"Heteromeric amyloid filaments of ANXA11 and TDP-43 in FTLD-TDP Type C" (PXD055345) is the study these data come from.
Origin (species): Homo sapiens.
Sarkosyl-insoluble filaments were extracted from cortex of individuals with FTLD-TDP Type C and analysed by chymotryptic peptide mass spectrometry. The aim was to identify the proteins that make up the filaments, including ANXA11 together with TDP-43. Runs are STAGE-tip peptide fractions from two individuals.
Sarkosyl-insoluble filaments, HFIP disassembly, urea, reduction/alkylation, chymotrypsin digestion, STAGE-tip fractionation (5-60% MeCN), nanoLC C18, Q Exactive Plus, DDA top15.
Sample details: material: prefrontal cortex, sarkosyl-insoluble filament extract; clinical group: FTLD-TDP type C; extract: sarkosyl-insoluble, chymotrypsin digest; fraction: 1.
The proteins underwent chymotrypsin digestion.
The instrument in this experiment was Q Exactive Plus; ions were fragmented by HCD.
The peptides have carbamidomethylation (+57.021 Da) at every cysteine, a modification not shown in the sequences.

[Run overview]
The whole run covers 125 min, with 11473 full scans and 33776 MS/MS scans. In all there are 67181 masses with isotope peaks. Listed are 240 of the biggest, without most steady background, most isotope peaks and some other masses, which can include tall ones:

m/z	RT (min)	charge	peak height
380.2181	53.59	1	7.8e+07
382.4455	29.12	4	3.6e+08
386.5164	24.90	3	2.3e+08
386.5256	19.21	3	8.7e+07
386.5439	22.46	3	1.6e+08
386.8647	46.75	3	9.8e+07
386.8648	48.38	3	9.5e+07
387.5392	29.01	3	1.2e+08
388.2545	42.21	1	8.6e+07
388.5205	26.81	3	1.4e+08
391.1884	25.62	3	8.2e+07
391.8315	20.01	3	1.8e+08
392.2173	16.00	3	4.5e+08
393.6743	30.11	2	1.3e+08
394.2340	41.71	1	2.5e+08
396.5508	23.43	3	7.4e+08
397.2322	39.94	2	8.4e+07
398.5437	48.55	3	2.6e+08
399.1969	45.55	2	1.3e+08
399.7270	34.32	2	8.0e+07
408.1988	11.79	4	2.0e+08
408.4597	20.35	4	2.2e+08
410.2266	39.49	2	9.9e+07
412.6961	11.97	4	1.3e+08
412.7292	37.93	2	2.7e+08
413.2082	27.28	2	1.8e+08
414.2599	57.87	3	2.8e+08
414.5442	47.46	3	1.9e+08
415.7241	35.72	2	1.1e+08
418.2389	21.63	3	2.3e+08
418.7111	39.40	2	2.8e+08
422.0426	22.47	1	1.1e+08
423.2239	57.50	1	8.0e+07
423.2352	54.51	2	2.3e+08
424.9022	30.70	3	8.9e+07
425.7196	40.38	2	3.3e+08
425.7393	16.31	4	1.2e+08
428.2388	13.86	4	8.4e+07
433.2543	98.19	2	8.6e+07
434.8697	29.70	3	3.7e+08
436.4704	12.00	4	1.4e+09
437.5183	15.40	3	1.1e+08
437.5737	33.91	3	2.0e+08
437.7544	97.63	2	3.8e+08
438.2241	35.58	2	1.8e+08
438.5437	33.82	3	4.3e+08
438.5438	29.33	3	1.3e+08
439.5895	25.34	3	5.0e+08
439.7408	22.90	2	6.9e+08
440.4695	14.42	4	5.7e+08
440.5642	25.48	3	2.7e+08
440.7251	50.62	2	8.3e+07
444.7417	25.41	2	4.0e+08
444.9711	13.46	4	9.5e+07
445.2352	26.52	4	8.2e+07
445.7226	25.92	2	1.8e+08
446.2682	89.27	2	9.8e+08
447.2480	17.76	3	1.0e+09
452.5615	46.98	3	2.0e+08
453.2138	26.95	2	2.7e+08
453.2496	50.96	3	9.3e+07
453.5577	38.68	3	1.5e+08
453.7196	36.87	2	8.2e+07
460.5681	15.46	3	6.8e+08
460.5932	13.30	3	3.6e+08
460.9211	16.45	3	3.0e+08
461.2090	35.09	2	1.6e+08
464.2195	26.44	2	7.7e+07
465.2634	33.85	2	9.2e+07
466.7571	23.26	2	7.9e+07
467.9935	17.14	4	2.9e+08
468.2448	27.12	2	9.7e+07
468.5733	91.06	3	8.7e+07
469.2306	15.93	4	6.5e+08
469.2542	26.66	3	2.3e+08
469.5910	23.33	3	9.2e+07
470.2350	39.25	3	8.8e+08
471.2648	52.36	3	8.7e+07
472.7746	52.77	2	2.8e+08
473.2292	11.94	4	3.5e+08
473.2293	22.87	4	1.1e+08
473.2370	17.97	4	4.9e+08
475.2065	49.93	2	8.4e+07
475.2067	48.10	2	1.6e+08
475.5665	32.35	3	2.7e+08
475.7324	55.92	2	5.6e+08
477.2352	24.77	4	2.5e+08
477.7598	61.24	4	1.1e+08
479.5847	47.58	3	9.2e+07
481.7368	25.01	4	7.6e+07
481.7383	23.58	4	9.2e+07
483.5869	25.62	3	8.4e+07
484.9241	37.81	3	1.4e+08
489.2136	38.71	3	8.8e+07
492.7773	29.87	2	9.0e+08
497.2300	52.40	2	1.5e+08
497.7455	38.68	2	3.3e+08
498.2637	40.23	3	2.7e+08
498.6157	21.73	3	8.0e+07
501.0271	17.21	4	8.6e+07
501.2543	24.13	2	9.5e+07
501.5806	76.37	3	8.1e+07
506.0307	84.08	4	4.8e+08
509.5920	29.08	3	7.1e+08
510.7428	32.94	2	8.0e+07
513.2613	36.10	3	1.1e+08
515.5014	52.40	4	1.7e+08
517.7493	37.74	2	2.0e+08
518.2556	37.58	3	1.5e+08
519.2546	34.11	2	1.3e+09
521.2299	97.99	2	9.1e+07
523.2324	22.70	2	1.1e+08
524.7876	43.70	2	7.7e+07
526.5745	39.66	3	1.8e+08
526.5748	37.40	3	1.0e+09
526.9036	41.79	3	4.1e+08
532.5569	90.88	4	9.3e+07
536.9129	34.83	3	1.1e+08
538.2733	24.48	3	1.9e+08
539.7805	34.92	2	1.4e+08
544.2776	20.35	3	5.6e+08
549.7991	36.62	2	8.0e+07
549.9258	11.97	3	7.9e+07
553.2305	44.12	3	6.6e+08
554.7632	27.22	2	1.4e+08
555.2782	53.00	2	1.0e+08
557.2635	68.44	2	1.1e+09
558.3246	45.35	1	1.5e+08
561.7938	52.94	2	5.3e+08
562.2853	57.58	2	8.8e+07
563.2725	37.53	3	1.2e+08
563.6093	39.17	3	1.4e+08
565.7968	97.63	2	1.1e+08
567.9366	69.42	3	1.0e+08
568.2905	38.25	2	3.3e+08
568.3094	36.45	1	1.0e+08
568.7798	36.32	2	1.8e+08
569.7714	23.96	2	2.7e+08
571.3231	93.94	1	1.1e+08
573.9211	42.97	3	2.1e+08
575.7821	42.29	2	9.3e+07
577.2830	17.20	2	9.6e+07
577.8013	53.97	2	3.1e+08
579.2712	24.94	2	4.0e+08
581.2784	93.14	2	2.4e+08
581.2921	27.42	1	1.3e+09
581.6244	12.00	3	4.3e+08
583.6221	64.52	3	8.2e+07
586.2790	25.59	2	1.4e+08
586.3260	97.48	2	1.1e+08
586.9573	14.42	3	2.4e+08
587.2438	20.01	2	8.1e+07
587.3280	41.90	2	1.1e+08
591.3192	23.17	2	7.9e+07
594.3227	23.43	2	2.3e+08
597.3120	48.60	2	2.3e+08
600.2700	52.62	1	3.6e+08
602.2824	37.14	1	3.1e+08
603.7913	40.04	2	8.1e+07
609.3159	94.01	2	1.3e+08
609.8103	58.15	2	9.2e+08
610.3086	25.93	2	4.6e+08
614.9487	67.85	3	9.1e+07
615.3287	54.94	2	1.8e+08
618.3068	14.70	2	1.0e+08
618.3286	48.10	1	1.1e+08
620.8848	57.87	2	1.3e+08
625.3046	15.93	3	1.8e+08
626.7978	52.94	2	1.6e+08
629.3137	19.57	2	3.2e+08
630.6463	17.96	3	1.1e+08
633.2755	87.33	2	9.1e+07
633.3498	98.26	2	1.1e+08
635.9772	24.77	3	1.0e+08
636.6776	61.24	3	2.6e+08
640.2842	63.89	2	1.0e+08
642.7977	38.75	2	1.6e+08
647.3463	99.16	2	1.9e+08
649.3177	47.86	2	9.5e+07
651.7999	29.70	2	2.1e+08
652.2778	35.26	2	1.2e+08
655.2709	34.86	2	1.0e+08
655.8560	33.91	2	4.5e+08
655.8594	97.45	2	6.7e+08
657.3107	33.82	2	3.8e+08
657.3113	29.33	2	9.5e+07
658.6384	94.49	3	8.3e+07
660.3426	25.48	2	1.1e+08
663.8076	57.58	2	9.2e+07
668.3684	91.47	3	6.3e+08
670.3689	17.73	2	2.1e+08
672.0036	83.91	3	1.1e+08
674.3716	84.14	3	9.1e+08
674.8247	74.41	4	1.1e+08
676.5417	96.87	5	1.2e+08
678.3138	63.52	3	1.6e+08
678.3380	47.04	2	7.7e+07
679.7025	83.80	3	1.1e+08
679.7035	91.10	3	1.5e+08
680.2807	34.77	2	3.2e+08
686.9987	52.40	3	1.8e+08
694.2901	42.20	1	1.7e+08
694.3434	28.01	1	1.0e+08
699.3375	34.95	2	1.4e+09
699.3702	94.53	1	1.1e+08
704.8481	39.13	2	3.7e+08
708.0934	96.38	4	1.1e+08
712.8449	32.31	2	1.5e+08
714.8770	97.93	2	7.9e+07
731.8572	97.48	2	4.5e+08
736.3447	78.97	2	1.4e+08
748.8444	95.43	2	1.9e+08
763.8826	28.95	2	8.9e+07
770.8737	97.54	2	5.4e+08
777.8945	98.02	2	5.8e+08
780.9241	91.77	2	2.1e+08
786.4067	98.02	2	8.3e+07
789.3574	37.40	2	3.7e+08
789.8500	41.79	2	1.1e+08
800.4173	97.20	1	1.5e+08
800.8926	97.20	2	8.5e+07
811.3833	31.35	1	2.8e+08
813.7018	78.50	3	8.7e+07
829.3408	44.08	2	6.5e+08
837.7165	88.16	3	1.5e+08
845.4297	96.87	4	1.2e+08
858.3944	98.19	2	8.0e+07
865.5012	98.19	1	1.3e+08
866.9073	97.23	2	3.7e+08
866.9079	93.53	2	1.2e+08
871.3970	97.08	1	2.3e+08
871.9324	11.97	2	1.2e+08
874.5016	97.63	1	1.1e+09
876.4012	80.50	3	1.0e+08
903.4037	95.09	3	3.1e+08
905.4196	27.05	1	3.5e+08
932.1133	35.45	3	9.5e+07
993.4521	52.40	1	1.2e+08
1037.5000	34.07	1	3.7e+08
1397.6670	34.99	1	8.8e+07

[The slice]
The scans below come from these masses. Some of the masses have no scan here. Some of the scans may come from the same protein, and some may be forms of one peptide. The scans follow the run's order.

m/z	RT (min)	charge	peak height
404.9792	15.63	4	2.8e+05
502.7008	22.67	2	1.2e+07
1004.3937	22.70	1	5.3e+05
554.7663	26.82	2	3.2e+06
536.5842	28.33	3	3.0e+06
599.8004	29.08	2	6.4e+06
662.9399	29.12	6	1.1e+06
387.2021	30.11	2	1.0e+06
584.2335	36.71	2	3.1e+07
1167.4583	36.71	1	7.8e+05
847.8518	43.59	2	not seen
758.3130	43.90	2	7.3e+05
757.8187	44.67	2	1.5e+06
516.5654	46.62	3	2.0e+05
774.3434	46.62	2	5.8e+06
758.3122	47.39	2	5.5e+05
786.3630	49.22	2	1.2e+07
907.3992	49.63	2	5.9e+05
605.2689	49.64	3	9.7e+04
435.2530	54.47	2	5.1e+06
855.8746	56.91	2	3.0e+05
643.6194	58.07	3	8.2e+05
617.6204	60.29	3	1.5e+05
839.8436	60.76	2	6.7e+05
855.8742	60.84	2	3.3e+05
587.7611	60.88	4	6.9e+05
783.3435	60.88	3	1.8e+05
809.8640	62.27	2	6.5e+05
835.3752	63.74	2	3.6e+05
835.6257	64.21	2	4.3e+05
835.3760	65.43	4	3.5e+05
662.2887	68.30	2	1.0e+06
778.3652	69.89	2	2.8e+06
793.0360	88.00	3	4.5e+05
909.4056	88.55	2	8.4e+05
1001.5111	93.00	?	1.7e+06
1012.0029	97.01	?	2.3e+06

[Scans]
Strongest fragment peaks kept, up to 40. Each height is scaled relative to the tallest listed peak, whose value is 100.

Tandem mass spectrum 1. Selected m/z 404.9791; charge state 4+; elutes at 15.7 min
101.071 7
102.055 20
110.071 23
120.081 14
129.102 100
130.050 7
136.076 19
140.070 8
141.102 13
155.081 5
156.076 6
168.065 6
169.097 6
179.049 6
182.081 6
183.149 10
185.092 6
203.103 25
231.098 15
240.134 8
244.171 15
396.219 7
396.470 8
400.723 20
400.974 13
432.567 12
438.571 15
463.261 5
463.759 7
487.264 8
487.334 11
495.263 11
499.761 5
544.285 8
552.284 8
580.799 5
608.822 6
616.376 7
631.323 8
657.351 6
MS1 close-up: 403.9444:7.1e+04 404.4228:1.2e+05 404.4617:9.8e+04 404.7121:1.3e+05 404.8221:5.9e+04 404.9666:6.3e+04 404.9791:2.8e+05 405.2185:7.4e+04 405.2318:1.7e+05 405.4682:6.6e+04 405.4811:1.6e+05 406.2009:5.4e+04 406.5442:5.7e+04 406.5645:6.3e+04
Peptide matches:
1) KVKTSEEQAEAKRL (90%)
Fragment assignments:
101.071: imm. Q
102.055: imm. E
244.171: y4^2+
400.723: p-17^4+
400.974: p-17^4+ 13C
463.759: y8-18^2+
487.334: y4
580.799: y10^2+
616.376: y5
631.323: y11^2+

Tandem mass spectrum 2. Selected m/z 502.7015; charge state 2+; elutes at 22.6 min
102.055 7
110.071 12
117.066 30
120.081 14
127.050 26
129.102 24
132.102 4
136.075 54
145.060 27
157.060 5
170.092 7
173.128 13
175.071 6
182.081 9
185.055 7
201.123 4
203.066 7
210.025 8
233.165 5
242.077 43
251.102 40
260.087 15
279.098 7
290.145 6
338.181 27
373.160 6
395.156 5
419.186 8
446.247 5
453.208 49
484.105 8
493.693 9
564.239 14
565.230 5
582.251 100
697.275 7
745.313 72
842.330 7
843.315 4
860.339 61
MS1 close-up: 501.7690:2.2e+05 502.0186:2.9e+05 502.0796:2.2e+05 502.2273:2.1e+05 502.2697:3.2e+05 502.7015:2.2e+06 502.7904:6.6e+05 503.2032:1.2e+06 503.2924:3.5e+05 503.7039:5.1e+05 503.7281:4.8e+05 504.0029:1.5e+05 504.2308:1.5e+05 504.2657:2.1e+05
Peptide matches:
1) GSDYEDRY (99%)
Fragment assignments:
102.055: imm. E
117.066: a2
127.050: b2-18
136.075: imm. Y
145.060: b2
175.071: int. SD-28
182.081: y1
185.055: int. SD-18
203.066: int. SD
242.077: b3-18
251.102: int. DY-28
260.087: b3
279.098: int. DY
338.181: y2
373.160: y5^2+
453.208: y3
493.693: p-18^2+
564.239: y4-18
582.251: y4
745.313: y5
842.330: y6-18
843.315: y6-17
860.339: y6

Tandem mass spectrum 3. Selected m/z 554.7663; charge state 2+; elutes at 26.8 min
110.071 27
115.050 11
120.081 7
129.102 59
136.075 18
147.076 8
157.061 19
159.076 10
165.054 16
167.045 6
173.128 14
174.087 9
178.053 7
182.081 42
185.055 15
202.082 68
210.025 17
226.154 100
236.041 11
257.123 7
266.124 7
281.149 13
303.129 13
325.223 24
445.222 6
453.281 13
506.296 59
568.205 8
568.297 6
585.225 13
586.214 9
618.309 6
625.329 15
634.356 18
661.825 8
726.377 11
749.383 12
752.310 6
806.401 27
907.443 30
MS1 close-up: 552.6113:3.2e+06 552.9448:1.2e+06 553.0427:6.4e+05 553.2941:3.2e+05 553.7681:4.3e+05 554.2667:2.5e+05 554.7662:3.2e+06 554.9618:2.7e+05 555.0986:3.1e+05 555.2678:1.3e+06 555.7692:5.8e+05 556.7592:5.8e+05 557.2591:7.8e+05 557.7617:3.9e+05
Peptide matches:
1) SNTGDGAPKVY (99%)
Fragment assignments:
136.075: imm. Y
159.076: int. TG
174.087: a2
182.081: y1
185.055: b2-17
202.082: b2
226.154: int. PK
281.149: y2
303.129: b3
325.223: int. PKV
445.222: y9-18^2+
506.296: y4
585.225: b7-18
586.214: b7-17
634.356: y6
749.383: y7
806.401: y8
907.443: y9

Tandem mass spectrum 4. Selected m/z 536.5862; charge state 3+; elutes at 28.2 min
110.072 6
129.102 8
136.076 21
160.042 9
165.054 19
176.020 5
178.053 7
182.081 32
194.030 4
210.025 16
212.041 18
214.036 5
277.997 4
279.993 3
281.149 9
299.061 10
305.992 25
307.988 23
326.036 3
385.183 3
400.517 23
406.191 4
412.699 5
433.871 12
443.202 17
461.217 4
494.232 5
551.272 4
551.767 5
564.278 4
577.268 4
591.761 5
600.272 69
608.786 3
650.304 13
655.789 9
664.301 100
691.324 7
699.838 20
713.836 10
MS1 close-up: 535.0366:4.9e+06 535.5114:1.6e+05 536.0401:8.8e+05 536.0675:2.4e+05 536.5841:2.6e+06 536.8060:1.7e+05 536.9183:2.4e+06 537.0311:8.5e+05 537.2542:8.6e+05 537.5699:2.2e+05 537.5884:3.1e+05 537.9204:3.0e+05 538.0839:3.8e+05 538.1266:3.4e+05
Peptide matches:
1) RENMHRYPN(deam)QVY (85%)
2) another sequence or form (15%)
Fragment assignments:
110.072: imm. H
136.076: imm. Y
182.081: y1
281.149: y2
412.699: b6^2+
494.232: b7^2+
591.761: b9-17^2+
600.272: b9^2+
655.789: b10-17^2+
664.301: b10^2+
713.836: b11^2+

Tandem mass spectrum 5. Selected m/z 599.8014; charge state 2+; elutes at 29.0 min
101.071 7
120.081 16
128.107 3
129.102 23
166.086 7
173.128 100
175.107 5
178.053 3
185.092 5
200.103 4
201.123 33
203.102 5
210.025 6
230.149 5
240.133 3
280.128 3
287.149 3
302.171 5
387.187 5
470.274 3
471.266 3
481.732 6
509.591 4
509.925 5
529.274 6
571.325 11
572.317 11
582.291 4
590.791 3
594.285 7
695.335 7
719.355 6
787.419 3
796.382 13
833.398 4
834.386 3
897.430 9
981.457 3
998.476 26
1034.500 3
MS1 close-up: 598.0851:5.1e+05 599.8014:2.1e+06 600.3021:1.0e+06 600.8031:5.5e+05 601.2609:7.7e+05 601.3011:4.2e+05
Peptide matches:
1) TVTTTTKGENF (99%)
Fragment assignments:
120.081: imm. F
166.086: y1
173.128: a2
175.107: int. TT-28
185.092: int. TT-18
201.123: b2
203.102: int. TT
230.149: int. TK
280.128: y2
302.171: b3
590.791: p-18^2+
594.285: y5
695.335: y6
796.382: y7
897.430: y8
981.457: y9-17
998.476: y9

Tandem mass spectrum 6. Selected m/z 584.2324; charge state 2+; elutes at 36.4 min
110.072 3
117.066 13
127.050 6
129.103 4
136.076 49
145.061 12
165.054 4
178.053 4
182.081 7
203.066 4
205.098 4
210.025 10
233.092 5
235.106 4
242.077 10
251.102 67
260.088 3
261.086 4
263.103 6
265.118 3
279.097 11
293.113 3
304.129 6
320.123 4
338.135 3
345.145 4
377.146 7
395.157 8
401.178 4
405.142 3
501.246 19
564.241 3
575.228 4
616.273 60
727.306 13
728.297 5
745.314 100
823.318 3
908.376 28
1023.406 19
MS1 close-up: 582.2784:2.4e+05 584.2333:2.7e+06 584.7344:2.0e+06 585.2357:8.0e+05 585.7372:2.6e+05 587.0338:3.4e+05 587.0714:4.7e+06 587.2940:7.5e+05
Relative to scan 2, this peptide measures about 163.06 Da heavier. Recurring here: scan 2's b2, b3 and y1. Shifted by that mass: scan 2's y2 to 501.246 (y3 here), y3 to 616.273 (y4 here), y4 to 745.314 (y5 here), y5 to 908.376 (y6 here), y6 to 1023.406 (y7 here).
Peptide matches:
1) GSDYEDRYY (99%)
Fragment assignments:
117.066: a2
127.050: b2-18
136.076: imm. Y
145.061: b2
182.081: y1
203.066: int. SD
242.077: b3-18
251.102: int. DY-28
260.088: b3
265.118: int. YE-28
279.097: int. DY
293.113: int. YE
345.145: y2
401.178: int. EDR
405.142: b4-18
501.246: y3
564.241: int. YEDR
575.228: p-18^2+
616.273: y4
727.306: y5-18
745.314: y5
823.318: b7
908.376: y6
1023.406: y7

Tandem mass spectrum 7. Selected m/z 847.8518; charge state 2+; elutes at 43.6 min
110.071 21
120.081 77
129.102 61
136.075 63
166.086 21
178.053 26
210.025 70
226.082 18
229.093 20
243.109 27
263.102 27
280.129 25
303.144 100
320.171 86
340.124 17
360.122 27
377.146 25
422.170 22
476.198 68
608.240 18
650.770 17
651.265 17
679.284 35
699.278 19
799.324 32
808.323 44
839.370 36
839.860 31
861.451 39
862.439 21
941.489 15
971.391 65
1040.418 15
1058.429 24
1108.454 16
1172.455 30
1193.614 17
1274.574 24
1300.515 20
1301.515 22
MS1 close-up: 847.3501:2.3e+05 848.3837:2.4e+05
Peptide matches:
1) YRPM(ox)DEYSNQNNF isolated at M+1 (99%)
Fragment assignments:
120.081: imm. F
136.075: imm. Y
166.086: y1
229.093: int. NN
243.109: int. NQ
263.102: y2-17
280.129: y2
303.144: b2-17
320.171: b2
360.122: int. PM(ox)D
377.146: y3-17
650.770: b10^2+
679.284: b5
699.278: b11-17^2+
808.323: b6
971.391: b7
1040.418: b8-18
1058.429: b8
1172.455: b9
1300.515: b10
1301.515: b10 13C

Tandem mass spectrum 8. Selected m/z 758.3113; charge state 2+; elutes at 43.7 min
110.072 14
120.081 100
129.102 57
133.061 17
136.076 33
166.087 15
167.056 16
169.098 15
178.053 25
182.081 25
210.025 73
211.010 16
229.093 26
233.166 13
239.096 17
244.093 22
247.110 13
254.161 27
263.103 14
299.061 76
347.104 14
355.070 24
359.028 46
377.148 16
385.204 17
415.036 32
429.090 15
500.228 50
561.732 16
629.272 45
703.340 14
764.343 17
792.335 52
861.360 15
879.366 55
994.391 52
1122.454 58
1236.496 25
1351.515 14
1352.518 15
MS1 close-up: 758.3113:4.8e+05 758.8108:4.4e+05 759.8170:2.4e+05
Peptide matches:
1) RPMDEYSN(deam)QNNF (98%)
Fragment assignments:
120.081: imm. F
136.076: imm. Y
166.087: y1
229.093: int. NN
244.093: int. N(deam)Q
254.161: b2
263.103: y2-17
377.148: y3-17
385.204: b3
500.228: b4
561.732: b9^2+
629.272: b5
764.343: a6
792.335: b6
861.360: b7-18
879.366: b7
994.391: b8
1122.454: b9
1236.496: b10

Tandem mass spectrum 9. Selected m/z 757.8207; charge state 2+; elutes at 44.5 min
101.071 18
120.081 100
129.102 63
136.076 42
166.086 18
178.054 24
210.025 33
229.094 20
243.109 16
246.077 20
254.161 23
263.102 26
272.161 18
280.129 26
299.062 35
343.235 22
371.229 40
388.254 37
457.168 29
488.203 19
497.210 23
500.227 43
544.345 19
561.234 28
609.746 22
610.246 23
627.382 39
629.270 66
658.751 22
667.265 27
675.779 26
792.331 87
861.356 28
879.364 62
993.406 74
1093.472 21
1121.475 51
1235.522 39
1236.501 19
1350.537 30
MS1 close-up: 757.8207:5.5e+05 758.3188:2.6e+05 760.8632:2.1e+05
Relative to scan 8, the neutral mass is about 0.98 Da lighter. Recurring here: scan 8's b2, b4, b5, b6, b7 and y1. Shifted by that mass, divided by the ion's charge: scan 8's b8 to 993.406, b9 to 1121.475, b9^2+ to 561.234, b10 to 1235.522.
Peptide matches:
1) RPMDEYSNQNNF (99%)
Fragment assignments:
101.071: imm. Q
120.081: imm. F
136.076: imm. Y
166.086: y1
229.094: int. NN
243.109: int. NQ
254.161: b2
263.102: y2-17
280.129: y2
488.203: b8-18^2+
497.210: b8^2+
500.227: b4
561.234: b9^2+
609.746: b10-17^2+
610.246: b10-17^2+ 13C
629.270: b5
792.331: b6
861.356: b7-18
879.364: b7
993.406: b8
1093.472: a9
1121.475: b9
1235.522: b10

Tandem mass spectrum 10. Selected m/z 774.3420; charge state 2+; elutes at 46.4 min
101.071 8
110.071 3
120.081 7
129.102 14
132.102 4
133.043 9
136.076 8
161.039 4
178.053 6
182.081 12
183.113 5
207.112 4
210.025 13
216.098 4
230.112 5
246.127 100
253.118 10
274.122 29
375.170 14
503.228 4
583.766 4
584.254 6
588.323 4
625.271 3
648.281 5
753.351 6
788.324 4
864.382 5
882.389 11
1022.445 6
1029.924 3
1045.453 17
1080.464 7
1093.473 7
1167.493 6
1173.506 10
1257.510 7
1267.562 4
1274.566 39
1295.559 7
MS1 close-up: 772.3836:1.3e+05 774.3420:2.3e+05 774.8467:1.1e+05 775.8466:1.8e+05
Peptide matches:
1) CITQYERESQAY (99%)
Fragment assignments:
101.071: imm. Q
133.043: a1
136.076: imm. Y
182.081: y1
216.098: int. SQ
230.112: int. TQ
246.127: a2
253.118: y2
274.122: b2
375.170: b3
503.228: b4
584.254: b9^2+
648.281: b10^2+
753.351: y6
864.382: y7-18
882.389: y7
1045.453: y8
1080.464: b8
1167.493: b9
1173.506: y9
1267.562: a10
1274.566: y10
1295.559: b10

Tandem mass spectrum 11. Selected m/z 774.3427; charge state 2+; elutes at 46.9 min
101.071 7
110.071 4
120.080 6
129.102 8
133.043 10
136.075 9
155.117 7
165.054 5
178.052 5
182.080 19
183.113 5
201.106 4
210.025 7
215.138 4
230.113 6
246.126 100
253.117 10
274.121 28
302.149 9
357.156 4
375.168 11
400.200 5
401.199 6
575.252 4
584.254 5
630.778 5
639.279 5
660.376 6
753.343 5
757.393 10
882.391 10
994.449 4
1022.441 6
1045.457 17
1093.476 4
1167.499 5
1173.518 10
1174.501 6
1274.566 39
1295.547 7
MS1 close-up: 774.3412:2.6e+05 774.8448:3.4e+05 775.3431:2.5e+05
The same precursor as scan 10. Recurring here: scan 10's b10, y1, y2, y6, y7, y8, y9 and y10.
Peptide matches:
1) CITQYERESQAY (99%)
Fragment assignments:
101.071: imm. Q
133.043: a1
136.075: imm. Y
182.080: y1
215.138: int. IT
230.113: int. TQ
246.126: a2
253.117: y2
274.121: b2
357.156: b3-18
375.168: b3
575.252: b9-18^2+
584.254: b9^2+
639.279: b10-18^2+
753.343: y6
882.391: y7
1045.457: y8
1167.499: b9
1173.518: y9
1274.566: y10
1295.547: b10

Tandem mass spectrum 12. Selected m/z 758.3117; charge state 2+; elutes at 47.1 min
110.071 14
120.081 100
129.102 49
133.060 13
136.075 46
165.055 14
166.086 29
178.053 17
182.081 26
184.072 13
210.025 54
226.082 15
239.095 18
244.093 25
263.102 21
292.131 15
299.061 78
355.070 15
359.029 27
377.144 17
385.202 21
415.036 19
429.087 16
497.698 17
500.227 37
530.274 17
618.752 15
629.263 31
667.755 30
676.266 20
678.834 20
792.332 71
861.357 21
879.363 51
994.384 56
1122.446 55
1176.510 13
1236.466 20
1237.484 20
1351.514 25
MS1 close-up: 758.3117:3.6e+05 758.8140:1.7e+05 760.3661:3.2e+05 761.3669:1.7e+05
Same precursor as scan 8, but 3 min later. Shared peaks include scan 8's b3, b4, b5, b6, b7, b8, b9 and y1.
Peptide matches:
1) RPMDEYSN(deam)QNNF (99%)
Fragment assignments:
120.081: imm. F
136.075: imm. Y
166.086: y1
244.093: int. N(deam)Q
263.102: y2-17
377.144: y3-17
385.202: b3
497.698: b8^2+
500.227: b4
618.752: b10^2+
629.263: b5
792.332: b6
861.357: b7-18
879.363: b7
994.384: b8
1122.446: b9

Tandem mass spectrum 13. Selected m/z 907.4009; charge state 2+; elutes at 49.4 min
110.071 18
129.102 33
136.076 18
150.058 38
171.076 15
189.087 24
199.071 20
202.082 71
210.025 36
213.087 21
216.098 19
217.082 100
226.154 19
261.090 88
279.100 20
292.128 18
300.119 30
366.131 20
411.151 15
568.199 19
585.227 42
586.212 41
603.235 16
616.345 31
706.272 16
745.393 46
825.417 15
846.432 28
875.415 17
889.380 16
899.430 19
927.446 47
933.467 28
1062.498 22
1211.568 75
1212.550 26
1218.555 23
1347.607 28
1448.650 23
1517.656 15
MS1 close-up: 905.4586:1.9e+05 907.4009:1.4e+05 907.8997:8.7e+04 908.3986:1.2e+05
Peptide matches:
1) SNTGDGAPKVYQETSEM (99%)
Fragment assignments:
136.076: imm. Y
150.058: y1
171.076: int. TS-18
189.087: int. TS
199.071: int. SE-18
202.082: b2
216.098: int. NT
217.082: int. SE
226.154: int. PK
261.090: y2-18
279.100: y2
292.128: int. YQ
366.131: y3
585.227: b7-18
586.212: b7-17
603.235: b7
616.345: int. PKVYQ
706.272: y6-18
927.446: b10
1211.568: y10
1218.555: b12
1347.607: b13
1448.650: b14

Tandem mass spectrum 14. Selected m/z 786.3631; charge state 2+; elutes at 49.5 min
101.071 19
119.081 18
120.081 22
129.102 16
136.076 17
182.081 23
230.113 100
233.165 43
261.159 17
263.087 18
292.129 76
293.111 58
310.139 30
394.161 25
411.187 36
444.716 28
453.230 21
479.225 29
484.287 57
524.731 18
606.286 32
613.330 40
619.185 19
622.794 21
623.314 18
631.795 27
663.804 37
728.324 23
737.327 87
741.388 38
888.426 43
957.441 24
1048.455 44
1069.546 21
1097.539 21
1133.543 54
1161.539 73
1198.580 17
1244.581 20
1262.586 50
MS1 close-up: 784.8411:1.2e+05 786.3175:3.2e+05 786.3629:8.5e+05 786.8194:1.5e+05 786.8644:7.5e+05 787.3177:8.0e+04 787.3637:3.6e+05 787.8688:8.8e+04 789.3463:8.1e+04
Peptide matches:
1) ERVVEQM(ox)CITQY (99%)
Fragment assignments:
101.071: imm. Q
136.076: imm. Y
182.081: y1
230.113: int. TQ
292.129: y2-18
293.111: y2-17
310.139: y2
394.161: y3-17
411.187: y3
444.716: b7^2+
484.287: b4
524.731: b8^2+
613.330: b5
622.794: b10-18^2+
631.795: b10^2+
741.388: b6
888.426: b7
1048.455: b8
1097.539: b9-64
1133.543: a9
1161.539: b9
1198.580: b10-64
1244.581: b10-18
1262.586: b10

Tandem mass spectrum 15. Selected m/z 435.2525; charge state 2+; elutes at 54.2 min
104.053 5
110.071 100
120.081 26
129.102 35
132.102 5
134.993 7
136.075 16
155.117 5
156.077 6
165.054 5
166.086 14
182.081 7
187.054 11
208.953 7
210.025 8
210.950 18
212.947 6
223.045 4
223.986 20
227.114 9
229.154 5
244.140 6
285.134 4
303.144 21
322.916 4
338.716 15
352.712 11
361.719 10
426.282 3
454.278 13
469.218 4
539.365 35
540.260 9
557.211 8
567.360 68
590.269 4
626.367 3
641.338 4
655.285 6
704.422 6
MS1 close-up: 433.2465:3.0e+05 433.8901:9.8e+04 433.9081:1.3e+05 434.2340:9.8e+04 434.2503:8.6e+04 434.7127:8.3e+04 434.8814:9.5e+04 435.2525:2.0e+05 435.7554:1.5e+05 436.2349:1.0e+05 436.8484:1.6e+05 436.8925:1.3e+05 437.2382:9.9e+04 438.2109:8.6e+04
Peptide matches:
1) SRPIIHF (95%)
Fragment assignments:
110.071: imm. H
120.081: imm. F
166.086: y1
227.114: b2-17
244.140: b2
285.134: y2-18
303.144: y2
352.712: b6^2+
426.282: a4
454.278: b4
539.365: a5
567.360: b5
626.367: y5
704.422: b6

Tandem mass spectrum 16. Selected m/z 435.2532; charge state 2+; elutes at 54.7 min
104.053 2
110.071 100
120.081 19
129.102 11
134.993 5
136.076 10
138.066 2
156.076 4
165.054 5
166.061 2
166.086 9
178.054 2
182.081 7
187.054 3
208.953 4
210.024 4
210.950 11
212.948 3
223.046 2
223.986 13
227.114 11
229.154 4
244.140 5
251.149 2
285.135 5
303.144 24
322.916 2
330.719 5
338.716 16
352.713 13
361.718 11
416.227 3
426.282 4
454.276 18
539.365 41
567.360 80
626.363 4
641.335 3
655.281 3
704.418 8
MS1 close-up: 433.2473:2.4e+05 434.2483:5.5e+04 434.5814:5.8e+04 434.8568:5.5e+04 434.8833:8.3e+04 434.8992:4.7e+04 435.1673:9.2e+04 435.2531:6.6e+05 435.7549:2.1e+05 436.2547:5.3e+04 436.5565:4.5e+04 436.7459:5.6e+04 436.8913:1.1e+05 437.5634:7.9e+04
Same precursor as scan 15. Shared peaks include scan 15's b2, b4, b5, b6, b6^2+, y1, y2 and y5.
Peptide matches:
1) SRPIIHF (95%)
Fragment assignments:
110.071: imm. H
120.081: imm. F
166.086: y1
227.114: b2-17
244.140: b2
251.149: int. IH
285.135: y2-18
303.144: y2
352.713: b6^2+
416.227: y3
426.282: a4
454.276: b4
539.365: a5
567.360: b5
626.363: y5
704.418: b6

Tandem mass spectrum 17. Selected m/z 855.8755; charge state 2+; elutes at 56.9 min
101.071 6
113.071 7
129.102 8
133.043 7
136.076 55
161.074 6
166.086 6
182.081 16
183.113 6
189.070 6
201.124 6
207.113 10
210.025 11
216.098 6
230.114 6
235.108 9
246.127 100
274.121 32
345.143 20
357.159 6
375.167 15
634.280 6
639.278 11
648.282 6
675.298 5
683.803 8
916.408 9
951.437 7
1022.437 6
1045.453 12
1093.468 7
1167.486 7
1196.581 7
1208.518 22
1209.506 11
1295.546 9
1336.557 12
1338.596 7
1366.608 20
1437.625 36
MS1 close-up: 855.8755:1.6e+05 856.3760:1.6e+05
Against scan 11, the neutral mass is about 163.07 Da heavier. The peaks in common include scan 11's b2, b3, b10 and y1. Moved by the same mass: scan 11's y6 to 916.408 (y7 here), y7 to 1045.453 (y8 here), y8 to 1208.518 (y9 here), y9 to 1336.557 (y10 here), y10 to 1437.625 (y11 here).
Peptide matches:
1) CITQYERESQAYY (99%)
Fragment assignments:
101.071: imm. Q
133.043: a1
136.076: imm. Y
182.081: y1
207.113: int. AY-28
216.098: int. SQ
230.114: int. TQ
235.108: int. AY
246.127: a2
274.121: b2
345.143: y2
357.159: b3-18
375.167: b3
639.278: b10-18^2+
648.282: b10^2+
675.298: b11-17^2+
683.803: b11^2+
916.408: y7
951.437: b7
1045.453: y8
1208.518: y9
1295.546: b10
1336.557: y10
1366.608: b11
1437.625: y11

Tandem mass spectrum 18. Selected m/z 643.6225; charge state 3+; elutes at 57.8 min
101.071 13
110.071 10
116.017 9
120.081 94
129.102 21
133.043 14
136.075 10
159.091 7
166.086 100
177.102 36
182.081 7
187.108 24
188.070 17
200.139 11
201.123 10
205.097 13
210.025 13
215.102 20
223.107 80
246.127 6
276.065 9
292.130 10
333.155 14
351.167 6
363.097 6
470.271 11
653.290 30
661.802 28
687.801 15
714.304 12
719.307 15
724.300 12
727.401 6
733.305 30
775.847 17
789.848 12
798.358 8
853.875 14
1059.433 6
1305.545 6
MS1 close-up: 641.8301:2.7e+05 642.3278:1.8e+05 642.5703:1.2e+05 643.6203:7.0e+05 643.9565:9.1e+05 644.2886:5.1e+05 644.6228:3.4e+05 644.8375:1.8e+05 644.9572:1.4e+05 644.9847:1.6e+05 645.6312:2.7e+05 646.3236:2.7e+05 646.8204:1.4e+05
Peptide matches:
1) DVVRKESESCDCLQGF (99%)
Fragment assignments:
101.071: imm. Q
120.081: imm. F
133.043: imm. C(cam)
166.086: y1
187.108: a2
205.097: y2-18
215.102: b2
223.107: y2
276.065: int. CD
333.155: y3-18
351.167: y3
363.097: int. SCD
470.271: b4
653.290: b11^2+
724.300: b12-18^2+
733.305: b12^2+
789.848: b13^2+
853.875: b14^2+

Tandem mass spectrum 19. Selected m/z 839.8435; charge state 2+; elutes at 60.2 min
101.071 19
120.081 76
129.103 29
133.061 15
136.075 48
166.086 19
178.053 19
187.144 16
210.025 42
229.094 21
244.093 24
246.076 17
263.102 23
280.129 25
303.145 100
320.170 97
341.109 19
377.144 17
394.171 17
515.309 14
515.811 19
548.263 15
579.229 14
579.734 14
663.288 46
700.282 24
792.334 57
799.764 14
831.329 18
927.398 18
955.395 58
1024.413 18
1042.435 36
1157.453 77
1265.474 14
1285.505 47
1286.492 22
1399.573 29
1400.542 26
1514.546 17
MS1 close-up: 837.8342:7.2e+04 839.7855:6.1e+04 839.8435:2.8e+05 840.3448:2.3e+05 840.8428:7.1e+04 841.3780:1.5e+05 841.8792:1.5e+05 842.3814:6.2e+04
Relative to scan 12, the neutral mass is about 163.06 Da heavier. Recurring here: scan 12's y1. Shifted by that mass: scan 12's b3 to 548.263 (b4 here), b4 to 663.288 (b5 here), b5 to 792.334 (b6 here), b6 to 955.395 (b7 here), b7 to 1042.435 (b8 here).
Peptide matches:
1) YRPMDEYSN(deam)QNNF (99%)
Fragment assignments:
101.071: imm. Q
120.081: imm. F
136.075: imm. Y
166.086: y1
229.094: int. NN
244.093: int. N(deam)Q
263.102: y2-17
280.129: y2
303.145: b2-17
320.170: b2
377.144: y3-17
394.171: y3
548.263: b4
579.229: b9^2+
579.734: b9^2+ 13C
663.288: b5
700.282: b11^2+
792.334: b6
831.329: p-17^2+
927.398: a7
955.395: b7
1024.413: b8-18
1042.435: b8
1157.453: b9
1285.505: b10

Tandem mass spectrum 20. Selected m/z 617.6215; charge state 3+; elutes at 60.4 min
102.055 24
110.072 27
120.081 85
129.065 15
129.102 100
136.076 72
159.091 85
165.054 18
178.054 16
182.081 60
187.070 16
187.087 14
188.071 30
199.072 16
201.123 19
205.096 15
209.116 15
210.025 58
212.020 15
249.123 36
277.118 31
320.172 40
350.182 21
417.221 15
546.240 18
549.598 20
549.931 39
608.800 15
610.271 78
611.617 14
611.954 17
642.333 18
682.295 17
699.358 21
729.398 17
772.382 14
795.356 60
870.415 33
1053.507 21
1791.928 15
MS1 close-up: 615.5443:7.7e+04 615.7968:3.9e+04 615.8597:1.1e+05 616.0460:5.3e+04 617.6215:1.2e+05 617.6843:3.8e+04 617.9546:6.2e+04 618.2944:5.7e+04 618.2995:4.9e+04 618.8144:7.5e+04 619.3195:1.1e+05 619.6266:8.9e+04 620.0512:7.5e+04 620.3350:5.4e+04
Peptide matches:
1) RYPPQGGGGWGQPHGGGW (90%)
Fragment assignments:
110.072: imm. H
136.076: imm. Y
159.091: imm. W
187.087: y1-18
205.096: y1
209.116: b3^2+
320.172: b2
350.182: b6^2+
417.221: b3
610.271: y6
611.617: p-18^3+
611.954: p-18^3+ 13C
642.333: b5
699.358: b6
795.356: y8
870.415: b9

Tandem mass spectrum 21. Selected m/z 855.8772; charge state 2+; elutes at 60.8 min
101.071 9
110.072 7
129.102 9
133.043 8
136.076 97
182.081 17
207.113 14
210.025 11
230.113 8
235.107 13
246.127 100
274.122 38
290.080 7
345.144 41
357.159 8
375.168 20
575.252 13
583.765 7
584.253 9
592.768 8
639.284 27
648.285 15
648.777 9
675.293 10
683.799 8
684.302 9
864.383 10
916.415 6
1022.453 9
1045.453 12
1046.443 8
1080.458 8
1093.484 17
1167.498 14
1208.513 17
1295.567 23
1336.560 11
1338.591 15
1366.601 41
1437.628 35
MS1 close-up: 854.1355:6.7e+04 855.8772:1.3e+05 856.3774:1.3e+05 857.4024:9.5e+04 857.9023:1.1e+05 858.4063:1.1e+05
Same precursor as scan 17, but 4 min later. Shared peaks include that scan's b11^2+, y1, y2, y7, y8, y9, y10 and y11.
Peptide matches:
1) CITQYERESQAYY (99%)
Fragment assignments:
101.071: imm. Q
133.043: a1
136.076: imm. Y
182.081: y1
207.113: int. AY-28
230.113: int. TQ
235.107: int. AY
246.127: a2
274.122: b2
345.144: y2
357.159: b3-18
375.168: b3
575.252: b9-18^2+
584.253: b9^2+
639.284: b10-18^2+
648.285: b10^2+
675.293: b11-17^2+
683.799: b11^2+
684.302: b11^2+ 13C
916.415: y7
1045.453: y8
1080.458: b8
1167.498: b9
1208.513: y9
1295.567: b10
1336.560: y10
1366.601: b11
1437.628: y11

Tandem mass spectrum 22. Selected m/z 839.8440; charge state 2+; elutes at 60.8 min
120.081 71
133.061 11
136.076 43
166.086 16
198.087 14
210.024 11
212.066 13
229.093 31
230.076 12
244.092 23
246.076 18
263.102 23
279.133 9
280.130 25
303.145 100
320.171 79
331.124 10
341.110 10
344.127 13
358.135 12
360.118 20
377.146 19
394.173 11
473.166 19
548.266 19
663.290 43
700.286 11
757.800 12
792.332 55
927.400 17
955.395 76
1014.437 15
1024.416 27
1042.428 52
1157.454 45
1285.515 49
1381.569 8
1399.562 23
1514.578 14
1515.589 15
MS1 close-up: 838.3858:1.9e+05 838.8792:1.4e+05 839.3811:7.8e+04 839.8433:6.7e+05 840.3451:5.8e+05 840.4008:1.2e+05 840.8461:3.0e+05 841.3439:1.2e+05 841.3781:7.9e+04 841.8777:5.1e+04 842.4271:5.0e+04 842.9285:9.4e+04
Same precursor as scan 19. Recurring here: that scan's b7, b8, b9, b10, b11^2+, y1, y2 and y3.
Peptide matches:
1) YRPMDEYSN(deam)QNNF (98%)
Fragment assignments:
120.081: imm. F
136.076: imm. Y
166.086: y1
229.093: int. NN
244.092: int. N(deam)Q
263.102: y2-17
280.130: y2
303.145: b2-17
320.171: b2
331.124: int. SN(deam)Q
344.127: int. PMD
358.135: int. N(deam)QN
377.146: y3-17
394.173: y3
473.166: int. PMDE
548.266: b4
663.290: b5
700.286: b11^2+
792.332: b6
927.400: a7
955.395: b7
1014.437: a8
1024.416: b8-18
1042.428: b8
1157.454: b9
1285.515: b10
1399.562: b11

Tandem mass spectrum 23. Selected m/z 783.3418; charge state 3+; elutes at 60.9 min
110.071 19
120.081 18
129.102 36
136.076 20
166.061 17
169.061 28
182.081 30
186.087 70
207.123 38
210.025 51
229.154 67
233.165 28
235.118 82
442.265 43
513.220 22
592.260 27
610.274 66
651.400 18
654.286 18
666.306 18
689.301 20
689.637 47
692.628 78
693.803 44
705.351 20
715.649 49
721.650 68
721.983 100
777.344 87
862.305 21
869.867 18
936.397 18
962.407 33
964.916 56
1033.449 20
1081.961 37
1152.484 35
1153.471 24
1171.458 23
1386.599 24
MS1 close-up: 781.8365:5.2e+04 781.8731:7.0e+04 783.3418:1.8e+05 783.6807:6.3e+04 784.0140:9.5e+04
Peptide matches:
1) GQPHGGGWGQPHGGGWGQPHGGGW (90%)
Fragment assignments:
110.071: imm. H
169.061: b2-17
186.087: b2
513.220: y5
592.260: int. PHGGGW
610.274: y6
689.301: y21^3+
689.637: y21^3+ 13C
693.803: y14^2+
721.650: y22^3+
721.983: y22^3+ 13C
777.344: b8
869.867: b18^2+
936.397: y19^2+
962.407: b10
964.916: y20^2+
1033.449: y21^2+
1081.961: y22^2+
1152.484: y12
1386.599: y14

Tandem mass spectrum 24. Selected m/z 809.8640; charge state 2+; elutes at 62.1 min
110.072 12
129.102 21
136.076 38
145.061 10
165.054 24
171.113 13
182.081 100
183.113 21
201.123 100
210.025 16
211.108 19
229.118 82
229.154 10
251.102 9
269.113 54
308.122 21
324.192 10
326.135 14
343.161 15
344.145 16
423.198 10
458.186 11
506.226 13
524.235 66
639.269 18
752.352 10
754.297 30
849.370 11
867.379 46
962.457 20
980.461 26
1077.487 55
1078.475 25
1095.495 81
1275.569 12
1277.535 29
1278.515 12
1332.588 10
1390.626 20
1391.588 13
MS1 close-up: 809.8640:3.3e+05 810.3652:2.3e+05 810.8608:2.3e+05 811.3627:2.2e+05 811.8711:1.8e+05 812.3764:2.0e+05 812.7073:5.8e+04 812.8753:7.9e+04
Peptide matches:
1) EVISDEHGIDPTGSY (99%)
Fragment assignments:
110.072: imm. H
136.076: imm. Y
145.061: int. GS
171.113: int. GI
182.081: y1
201.123: a2
211.108: b2-18
229.118: b2
251.102: y2-18
269.113: y2
308.122: y3-18
324.192: b3-18
326.135: y3
343.161: int. PTGS
423.198: int. HGID
506.226: y5-18
524.235: y5
639.269: y6
752.352: y7
849.370: b8-18
867.379: b8
962.457: b9-18
980.461: b9
1077.487: b10-18
1095.495: b10
1275.569: b12-18
1277.535: y12
1332.588: b13-18
1390.626: y13

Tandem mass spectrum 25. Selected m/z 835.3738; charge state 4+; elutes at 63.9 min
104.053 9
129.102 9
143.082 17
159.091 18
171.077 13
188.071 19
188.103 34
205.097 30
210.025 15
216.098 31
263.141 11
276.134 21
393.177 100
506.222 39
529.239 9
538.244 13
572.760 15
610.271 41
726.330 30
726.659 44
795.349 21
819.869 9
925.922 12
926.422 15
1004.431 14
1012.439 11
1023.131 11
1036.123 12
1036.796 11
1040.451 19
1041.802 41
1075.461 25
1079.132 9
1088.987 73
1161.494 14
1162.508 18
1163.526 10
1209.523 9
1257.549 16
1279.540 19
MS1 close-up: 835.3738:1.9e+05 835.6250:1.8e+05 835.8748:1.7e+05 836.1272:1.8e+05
Relative to scan 20, this peptide measures about 1487.62 Da heavier. The peaks in common include scan 20's y1, y6 and y8.
Peptide matches:
1) NTGGSRYPGQGSPGGN(deam)RYPPQGGGGWGQPHGGGW (80%)
2) NTGGSRYPGQGSPGGNRYPPQ(deam)GGGGWGQPHGGGW (10%)
3) another sequence or form (10%)
Fragment assignments under the best match:
159.091: imm. W
188.103: a2
205.097: y1
216.098: b2
529.239: b11-18^2+
538.244: b11^2+
572.760: b12-18^2+
610.271: y6
726.330: y22^3+
726.659: y22^3+ 13C
795.349: y8
925.922: y18^2+
926.422: y18^2+ 13C
1040.451: y21^2+
1041.802: y32^3+
1088.987: y22^2+
1162.508: b12
1209.523: y13

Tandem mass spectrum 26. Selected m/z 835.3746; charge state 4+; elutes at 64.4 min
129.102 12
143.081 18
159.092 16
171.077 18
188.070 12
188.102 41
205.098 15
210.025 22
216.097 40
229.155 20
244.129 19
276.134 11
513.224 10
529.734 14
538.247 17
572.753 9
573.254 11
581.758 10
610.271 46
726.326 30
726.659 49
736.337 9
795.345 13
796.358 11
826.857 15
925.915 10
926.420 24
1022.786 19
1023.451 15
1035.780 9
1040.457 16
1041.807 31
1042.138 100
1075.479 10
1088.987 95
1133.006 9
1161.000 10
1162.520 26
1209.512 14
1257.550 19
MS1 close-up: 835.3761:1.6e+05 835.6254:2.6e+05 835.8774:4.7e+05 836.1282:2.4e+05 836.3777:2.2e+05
Peptide matches:
1) NTGGSRYPGQGSPGGN(deam)RYPPQGGGGWGQPHGGGW (35%)
2) NTGGSRYPGQGSPGGNRYPPQ(deam)GGGGWGQPHGGGW (5%)
3) another sequence or form (60%)
Fragment assignments under the best match:
159.092: imm. W
188.102: a2
205.098: y1
216.097: b2
513.224: y5
529.734: b11-17^2+
538.247: b11^2+
572.753: b12-18^2+
573.254: b12-17^2+
581.758: b12^2+
610.271: y6
726.326: y22^3+
726.659: y22^3+ 13C
736.337: b7
795.345: y8
925.915: y18^2+
1022.786: y31^3+
1040.457: y21^2+
1041.807: y32^3+
1042.138: y32^3+ 13C
1075.479: b11
1088.987: y22^2+
1161.000: y24^2+
1162.520: b12
1209.512: y13

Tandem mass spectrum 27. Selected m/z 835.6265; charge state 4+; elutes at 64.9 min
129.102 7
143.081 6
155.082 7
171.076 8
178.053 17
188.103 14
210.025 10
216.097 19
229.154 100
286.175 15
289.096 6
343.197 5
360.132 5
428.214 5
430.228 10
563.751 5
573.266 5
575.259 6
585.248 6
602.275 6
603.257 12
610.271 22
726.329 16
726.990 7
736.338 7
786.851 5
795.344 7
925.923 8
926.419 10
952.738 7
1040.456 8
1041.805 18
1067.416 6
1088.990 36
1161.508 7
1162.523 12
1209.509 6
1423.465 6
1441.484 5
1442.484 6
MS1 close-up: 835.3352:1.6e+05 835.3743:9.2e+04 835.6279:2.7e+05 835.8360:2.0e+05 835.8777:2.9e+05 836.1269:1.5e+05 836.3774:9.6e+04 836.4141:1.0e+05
Peptide matches:
1) NTGGSRYPGQGSPGGN(deam)RYPPQGGGGWGQPHGGGW isolated at M+1 (85%)
2) NTGGSRYPGQGSPGGNRYPPQ(deam)GGGGWGQPHGGGW isolated at M+1 (5%)
Fragment assignments under the best match:
188.103: a2
216.097: b2
573.266: b6
610.271: y6
726.329: y22^3+
736.338: b7
795.344: y8
925.923: y18^2+
926.419: y18^2+ 13C
1040.456: y21^2+
1041.805: y32^3+
1088.990: y22^2+
1162.523: b12
1209.509: y13

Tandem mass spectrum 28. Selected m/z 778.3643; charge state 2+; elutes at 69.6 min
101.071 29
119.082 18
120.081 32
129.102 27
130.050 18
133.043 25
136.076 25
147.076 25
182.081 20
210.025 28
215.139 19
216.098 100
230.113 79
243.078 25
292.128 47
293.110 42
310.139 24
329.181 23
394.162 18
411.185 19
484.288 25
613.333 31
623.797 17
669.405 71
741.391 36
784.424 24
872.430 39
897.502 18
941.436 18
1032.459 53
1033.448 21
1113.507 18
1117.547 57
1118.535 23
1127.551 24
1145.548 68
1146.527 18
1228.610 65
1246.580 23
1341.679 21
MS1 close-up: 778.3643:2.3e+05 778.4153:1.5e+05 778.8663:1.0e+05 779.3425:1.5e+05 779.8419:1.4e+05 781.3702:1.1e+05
Relative to scan 14, the neutral mass is about 16.00 Da lighter. The peaks in common include scan 14's b4, b5, b6, y1, y2 and y3. Moved by the same mass, divided by the ion's charge: scan 14's b7 to 872.430, b8 to 1032.459, b9 to 1145.548, b10 to 1246.580, b10^2+ to 623.797.
Peptide matches:
1) ERVVEQMCITQY (99%)
Fragment assignments:
101.071: imm. Q
133.043: imm. C(cam)
136.076: imm. Y
182.081: y1
292.128: y2-18
293.110: y2-17
310.139: y2
394.162: y3-17
411.185: y3
484.288: b4
613.333: b5
623.797: b10^2+
741.391: b6
872.430: b7
1032.459: b8
1117.547: a9
1127.551: b9-18
1145.548: b9
1246.580: b10

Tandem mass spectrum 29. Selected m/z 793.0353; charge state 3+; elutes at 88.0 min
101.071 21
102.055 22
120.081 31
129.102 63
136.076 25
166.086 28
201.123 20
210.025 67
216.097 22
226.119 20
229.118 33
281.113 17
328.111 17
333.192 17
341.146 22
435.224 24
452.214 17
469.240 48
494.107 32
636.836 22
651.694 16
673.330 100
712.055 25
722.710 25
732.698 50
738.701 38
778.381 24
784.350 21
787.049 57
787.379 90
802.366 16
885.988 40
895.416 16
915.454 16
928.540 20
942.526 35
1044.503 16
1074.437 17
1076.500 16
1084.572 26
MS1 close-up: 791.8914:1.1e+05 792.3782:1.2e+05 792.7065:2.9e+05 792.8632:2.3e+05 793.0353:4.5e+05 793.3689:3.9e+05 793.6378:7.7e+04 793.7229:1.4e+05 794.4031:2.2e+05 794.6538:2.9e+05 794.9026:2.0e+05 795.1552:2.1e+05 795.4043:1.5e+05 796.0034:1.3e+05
Peptide matches:
1) QSELESCKELQELEPENKW isolated at M+1 (60%)
2) Q(deam)SELESCKELQELEPENKW (25%)
3) another sequence or form (15%)
Fragment assignments under the best match:
101.071: a1
102.055: imm. E
216.097: b2
328.111: b3-17
333.192: y2
341.146: int. PEN
469.240: int. PENK
673.330: y5
784.350: y6-18
802.366: y6
895.416: y14^2+
915.454: y7
1044.503: y8
1074.437: b9-17

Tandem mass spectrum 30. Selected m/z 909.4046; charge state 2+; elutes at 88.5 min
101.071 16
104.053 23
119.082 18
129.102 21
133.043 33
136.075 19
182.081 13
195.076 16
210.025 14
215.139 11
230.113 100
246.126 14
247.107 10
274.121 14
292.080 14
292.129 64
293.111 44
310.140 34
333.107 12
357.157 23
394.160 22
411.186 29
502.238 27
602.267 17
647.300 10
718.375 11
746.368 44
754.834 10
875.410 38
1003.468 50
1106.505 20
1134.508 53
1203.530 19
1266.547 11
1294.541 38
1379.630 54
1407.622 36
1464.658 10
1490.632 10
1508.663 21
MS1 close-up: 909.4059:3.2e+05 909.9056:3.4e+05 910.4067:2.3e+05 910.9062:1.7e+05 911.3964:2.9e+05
Compared with scan 28, the neutral mass is about 262.08 Da heavier. The peaks in common include that scan's y1, y2 and y3. Moved by the same mass: scan 28's b4 to 746.368 (b6 here), b5 to 875.410 (b7 here), b6 to 1003.468 (b8 here), b7 to 1134.508 (b9 here), b8 to 1294.541 (b10 here).
Peptide matches:
1) MMERVVEQMCITQY (99%)
Fragment assignments:
101.071: imm. Q
104.053: imm. M
133.043: imm. C(cam)
136.075: imm. Y
182.081: y1
215.139: int. IT
230.113: int. TQ
246.126: int. CI-28
274.121: int. CI
292.080: int. MC
292.129: y2-18
293.111: y2-17
310.140: y2
394.160: y3-17
411.186: y3
502.238: b8^2+
647.300: b5
718.375: a6
746.368: b6
754.834: b12^2+
875.410: b7
1003.468: b8
1134.508: b9
1266.547: a10
1294.541: b10
1379.630: a11
1407.622: b11
1508.663: b12

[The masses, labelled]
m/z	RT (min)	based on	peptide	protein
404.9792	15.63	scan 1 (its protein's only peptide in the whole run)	KVKTSEEQAEAKRL	RABGGTA (rests on one peptide)
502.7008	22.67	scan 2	GSDYEDRY	PRNP
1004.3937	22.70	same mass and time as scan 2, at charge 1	GSDYEDRY	PRNP
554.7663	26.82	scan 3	SNTGDGAPKVY	MLF2
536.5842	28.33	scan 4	RENMHRYPN(deam)QVY	PRNP
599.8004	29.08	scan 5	TVTTTTKGENF	PRNP
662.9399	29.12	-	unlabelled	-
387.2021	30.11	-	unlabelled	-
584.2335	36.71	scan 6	GSDYEDRYY	PRNP
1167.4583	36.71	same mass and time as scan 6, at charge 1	GSDYEDRYY	PRNP
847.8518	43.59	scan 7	YRPM(ox)DEYSNQNNF isolated at M+1	PRNP
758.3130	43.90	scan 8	RPMDEYSN(deam)QNNF	PRNP
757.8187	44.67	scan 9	RPMDEYSNQNNF	PRNP
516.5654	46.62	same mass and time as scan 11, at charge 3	CITQYERESQAY	PRNP
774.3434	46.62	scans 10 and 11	CITQYERESQAY	PRNP
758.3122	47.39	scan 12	RPMDEYSN(deam)QNNF	PRNP
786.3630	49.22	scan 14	ERVVEQM(ox)CITQY	PRNP
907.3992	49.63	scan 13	SNTGDGAPKVYQETSEM	MLF2
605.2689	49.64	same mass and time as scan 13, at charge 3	SNTGDGAPKVYQETSEM	MLF2
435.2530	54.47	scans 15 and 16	SRPIIHF	PRNP
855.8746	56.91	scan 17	CITQYERESQAYY	PRNP
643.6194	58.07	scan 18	DVVRKESESCDCLQGF	TUBB2B (or a close relative)
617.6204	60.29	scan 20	RYPPQGGGGWGQPHGGGW	PRNP
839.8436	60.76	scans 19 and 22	YRPMDEYSN(deam)QNNF	PRNP
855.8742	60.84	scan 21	CITQYERESQAYY	PRNP
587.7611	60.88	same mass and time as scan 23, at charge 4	GQPHGGGWGQPHGGGWGQPHGGGW	PRNP
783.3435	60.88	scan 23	GQPHGGGWGQPHGGGWGQPHGGGW	PRNP
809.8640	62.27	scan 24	EVISDEHGIDPTGSY	TUBB2B (or a close relative)
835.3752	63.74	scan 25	NTGGSRYPGQGSPGGN(deam)RYPPQGGGGWGQPHGGGW (site uncertain)	PRNP
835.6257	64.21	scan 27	NTGGSRYPGQGSPGGN(deam)RYPPQGGGGWGQPHGGGW isolated at M+1	PRNP
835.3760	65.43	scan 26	NTGGSRYPGQGSPGGN(deam)RYPPQGGGGWGQPHGGGW (only a guess)	PRNP, if the peptide is right
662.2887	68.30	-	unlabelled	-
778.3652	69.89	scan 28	ERVVEQMCITQY	PRNP
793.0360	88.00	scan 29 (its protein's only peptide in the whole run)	QSELESCKELQELEPENKW isolated at M+1 (uncertain)	RABGGTA (rests on one peptide)
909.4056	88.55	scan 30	MMERVVEQMCITQY	PRNP
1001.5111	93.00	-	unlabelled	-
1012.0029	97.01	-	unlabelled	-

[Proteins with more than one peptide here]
- Scans 1 and 29: 2 peptides of Geranylgeranyl transferase type-2 subunit alpha (RABGGTA, Q92696). These scans cover residues 6-19 and 365-383 of its 567 residues.
- Scans 2, 4, 5, 6, 7, 8, 9, 10, 11, 12, 14, 15, 16, 17, 19, 20, 21, 22, 23, 25, 27, 28 and 30: 14 peptides of Major prion protein (PRNP, P04156). These scans cover residues 32-81, 135-175, 188-198 and 205-226 of its 253 residues. Scan 26 may belong here too.
- Scans 3 and 13: 2 peptides of Myeloid leukemia factor 2 (MLF2, Q15773). These scans cover residues 111-127 of its 248 residues.
- Scans 18 and 24: 2 peptides of Tubulin beta-2B chain (TUBB2B, Q9BVA1). These scans cover residues 22-36 and 118-133 of its 445 residues. Each could also come from a close relative.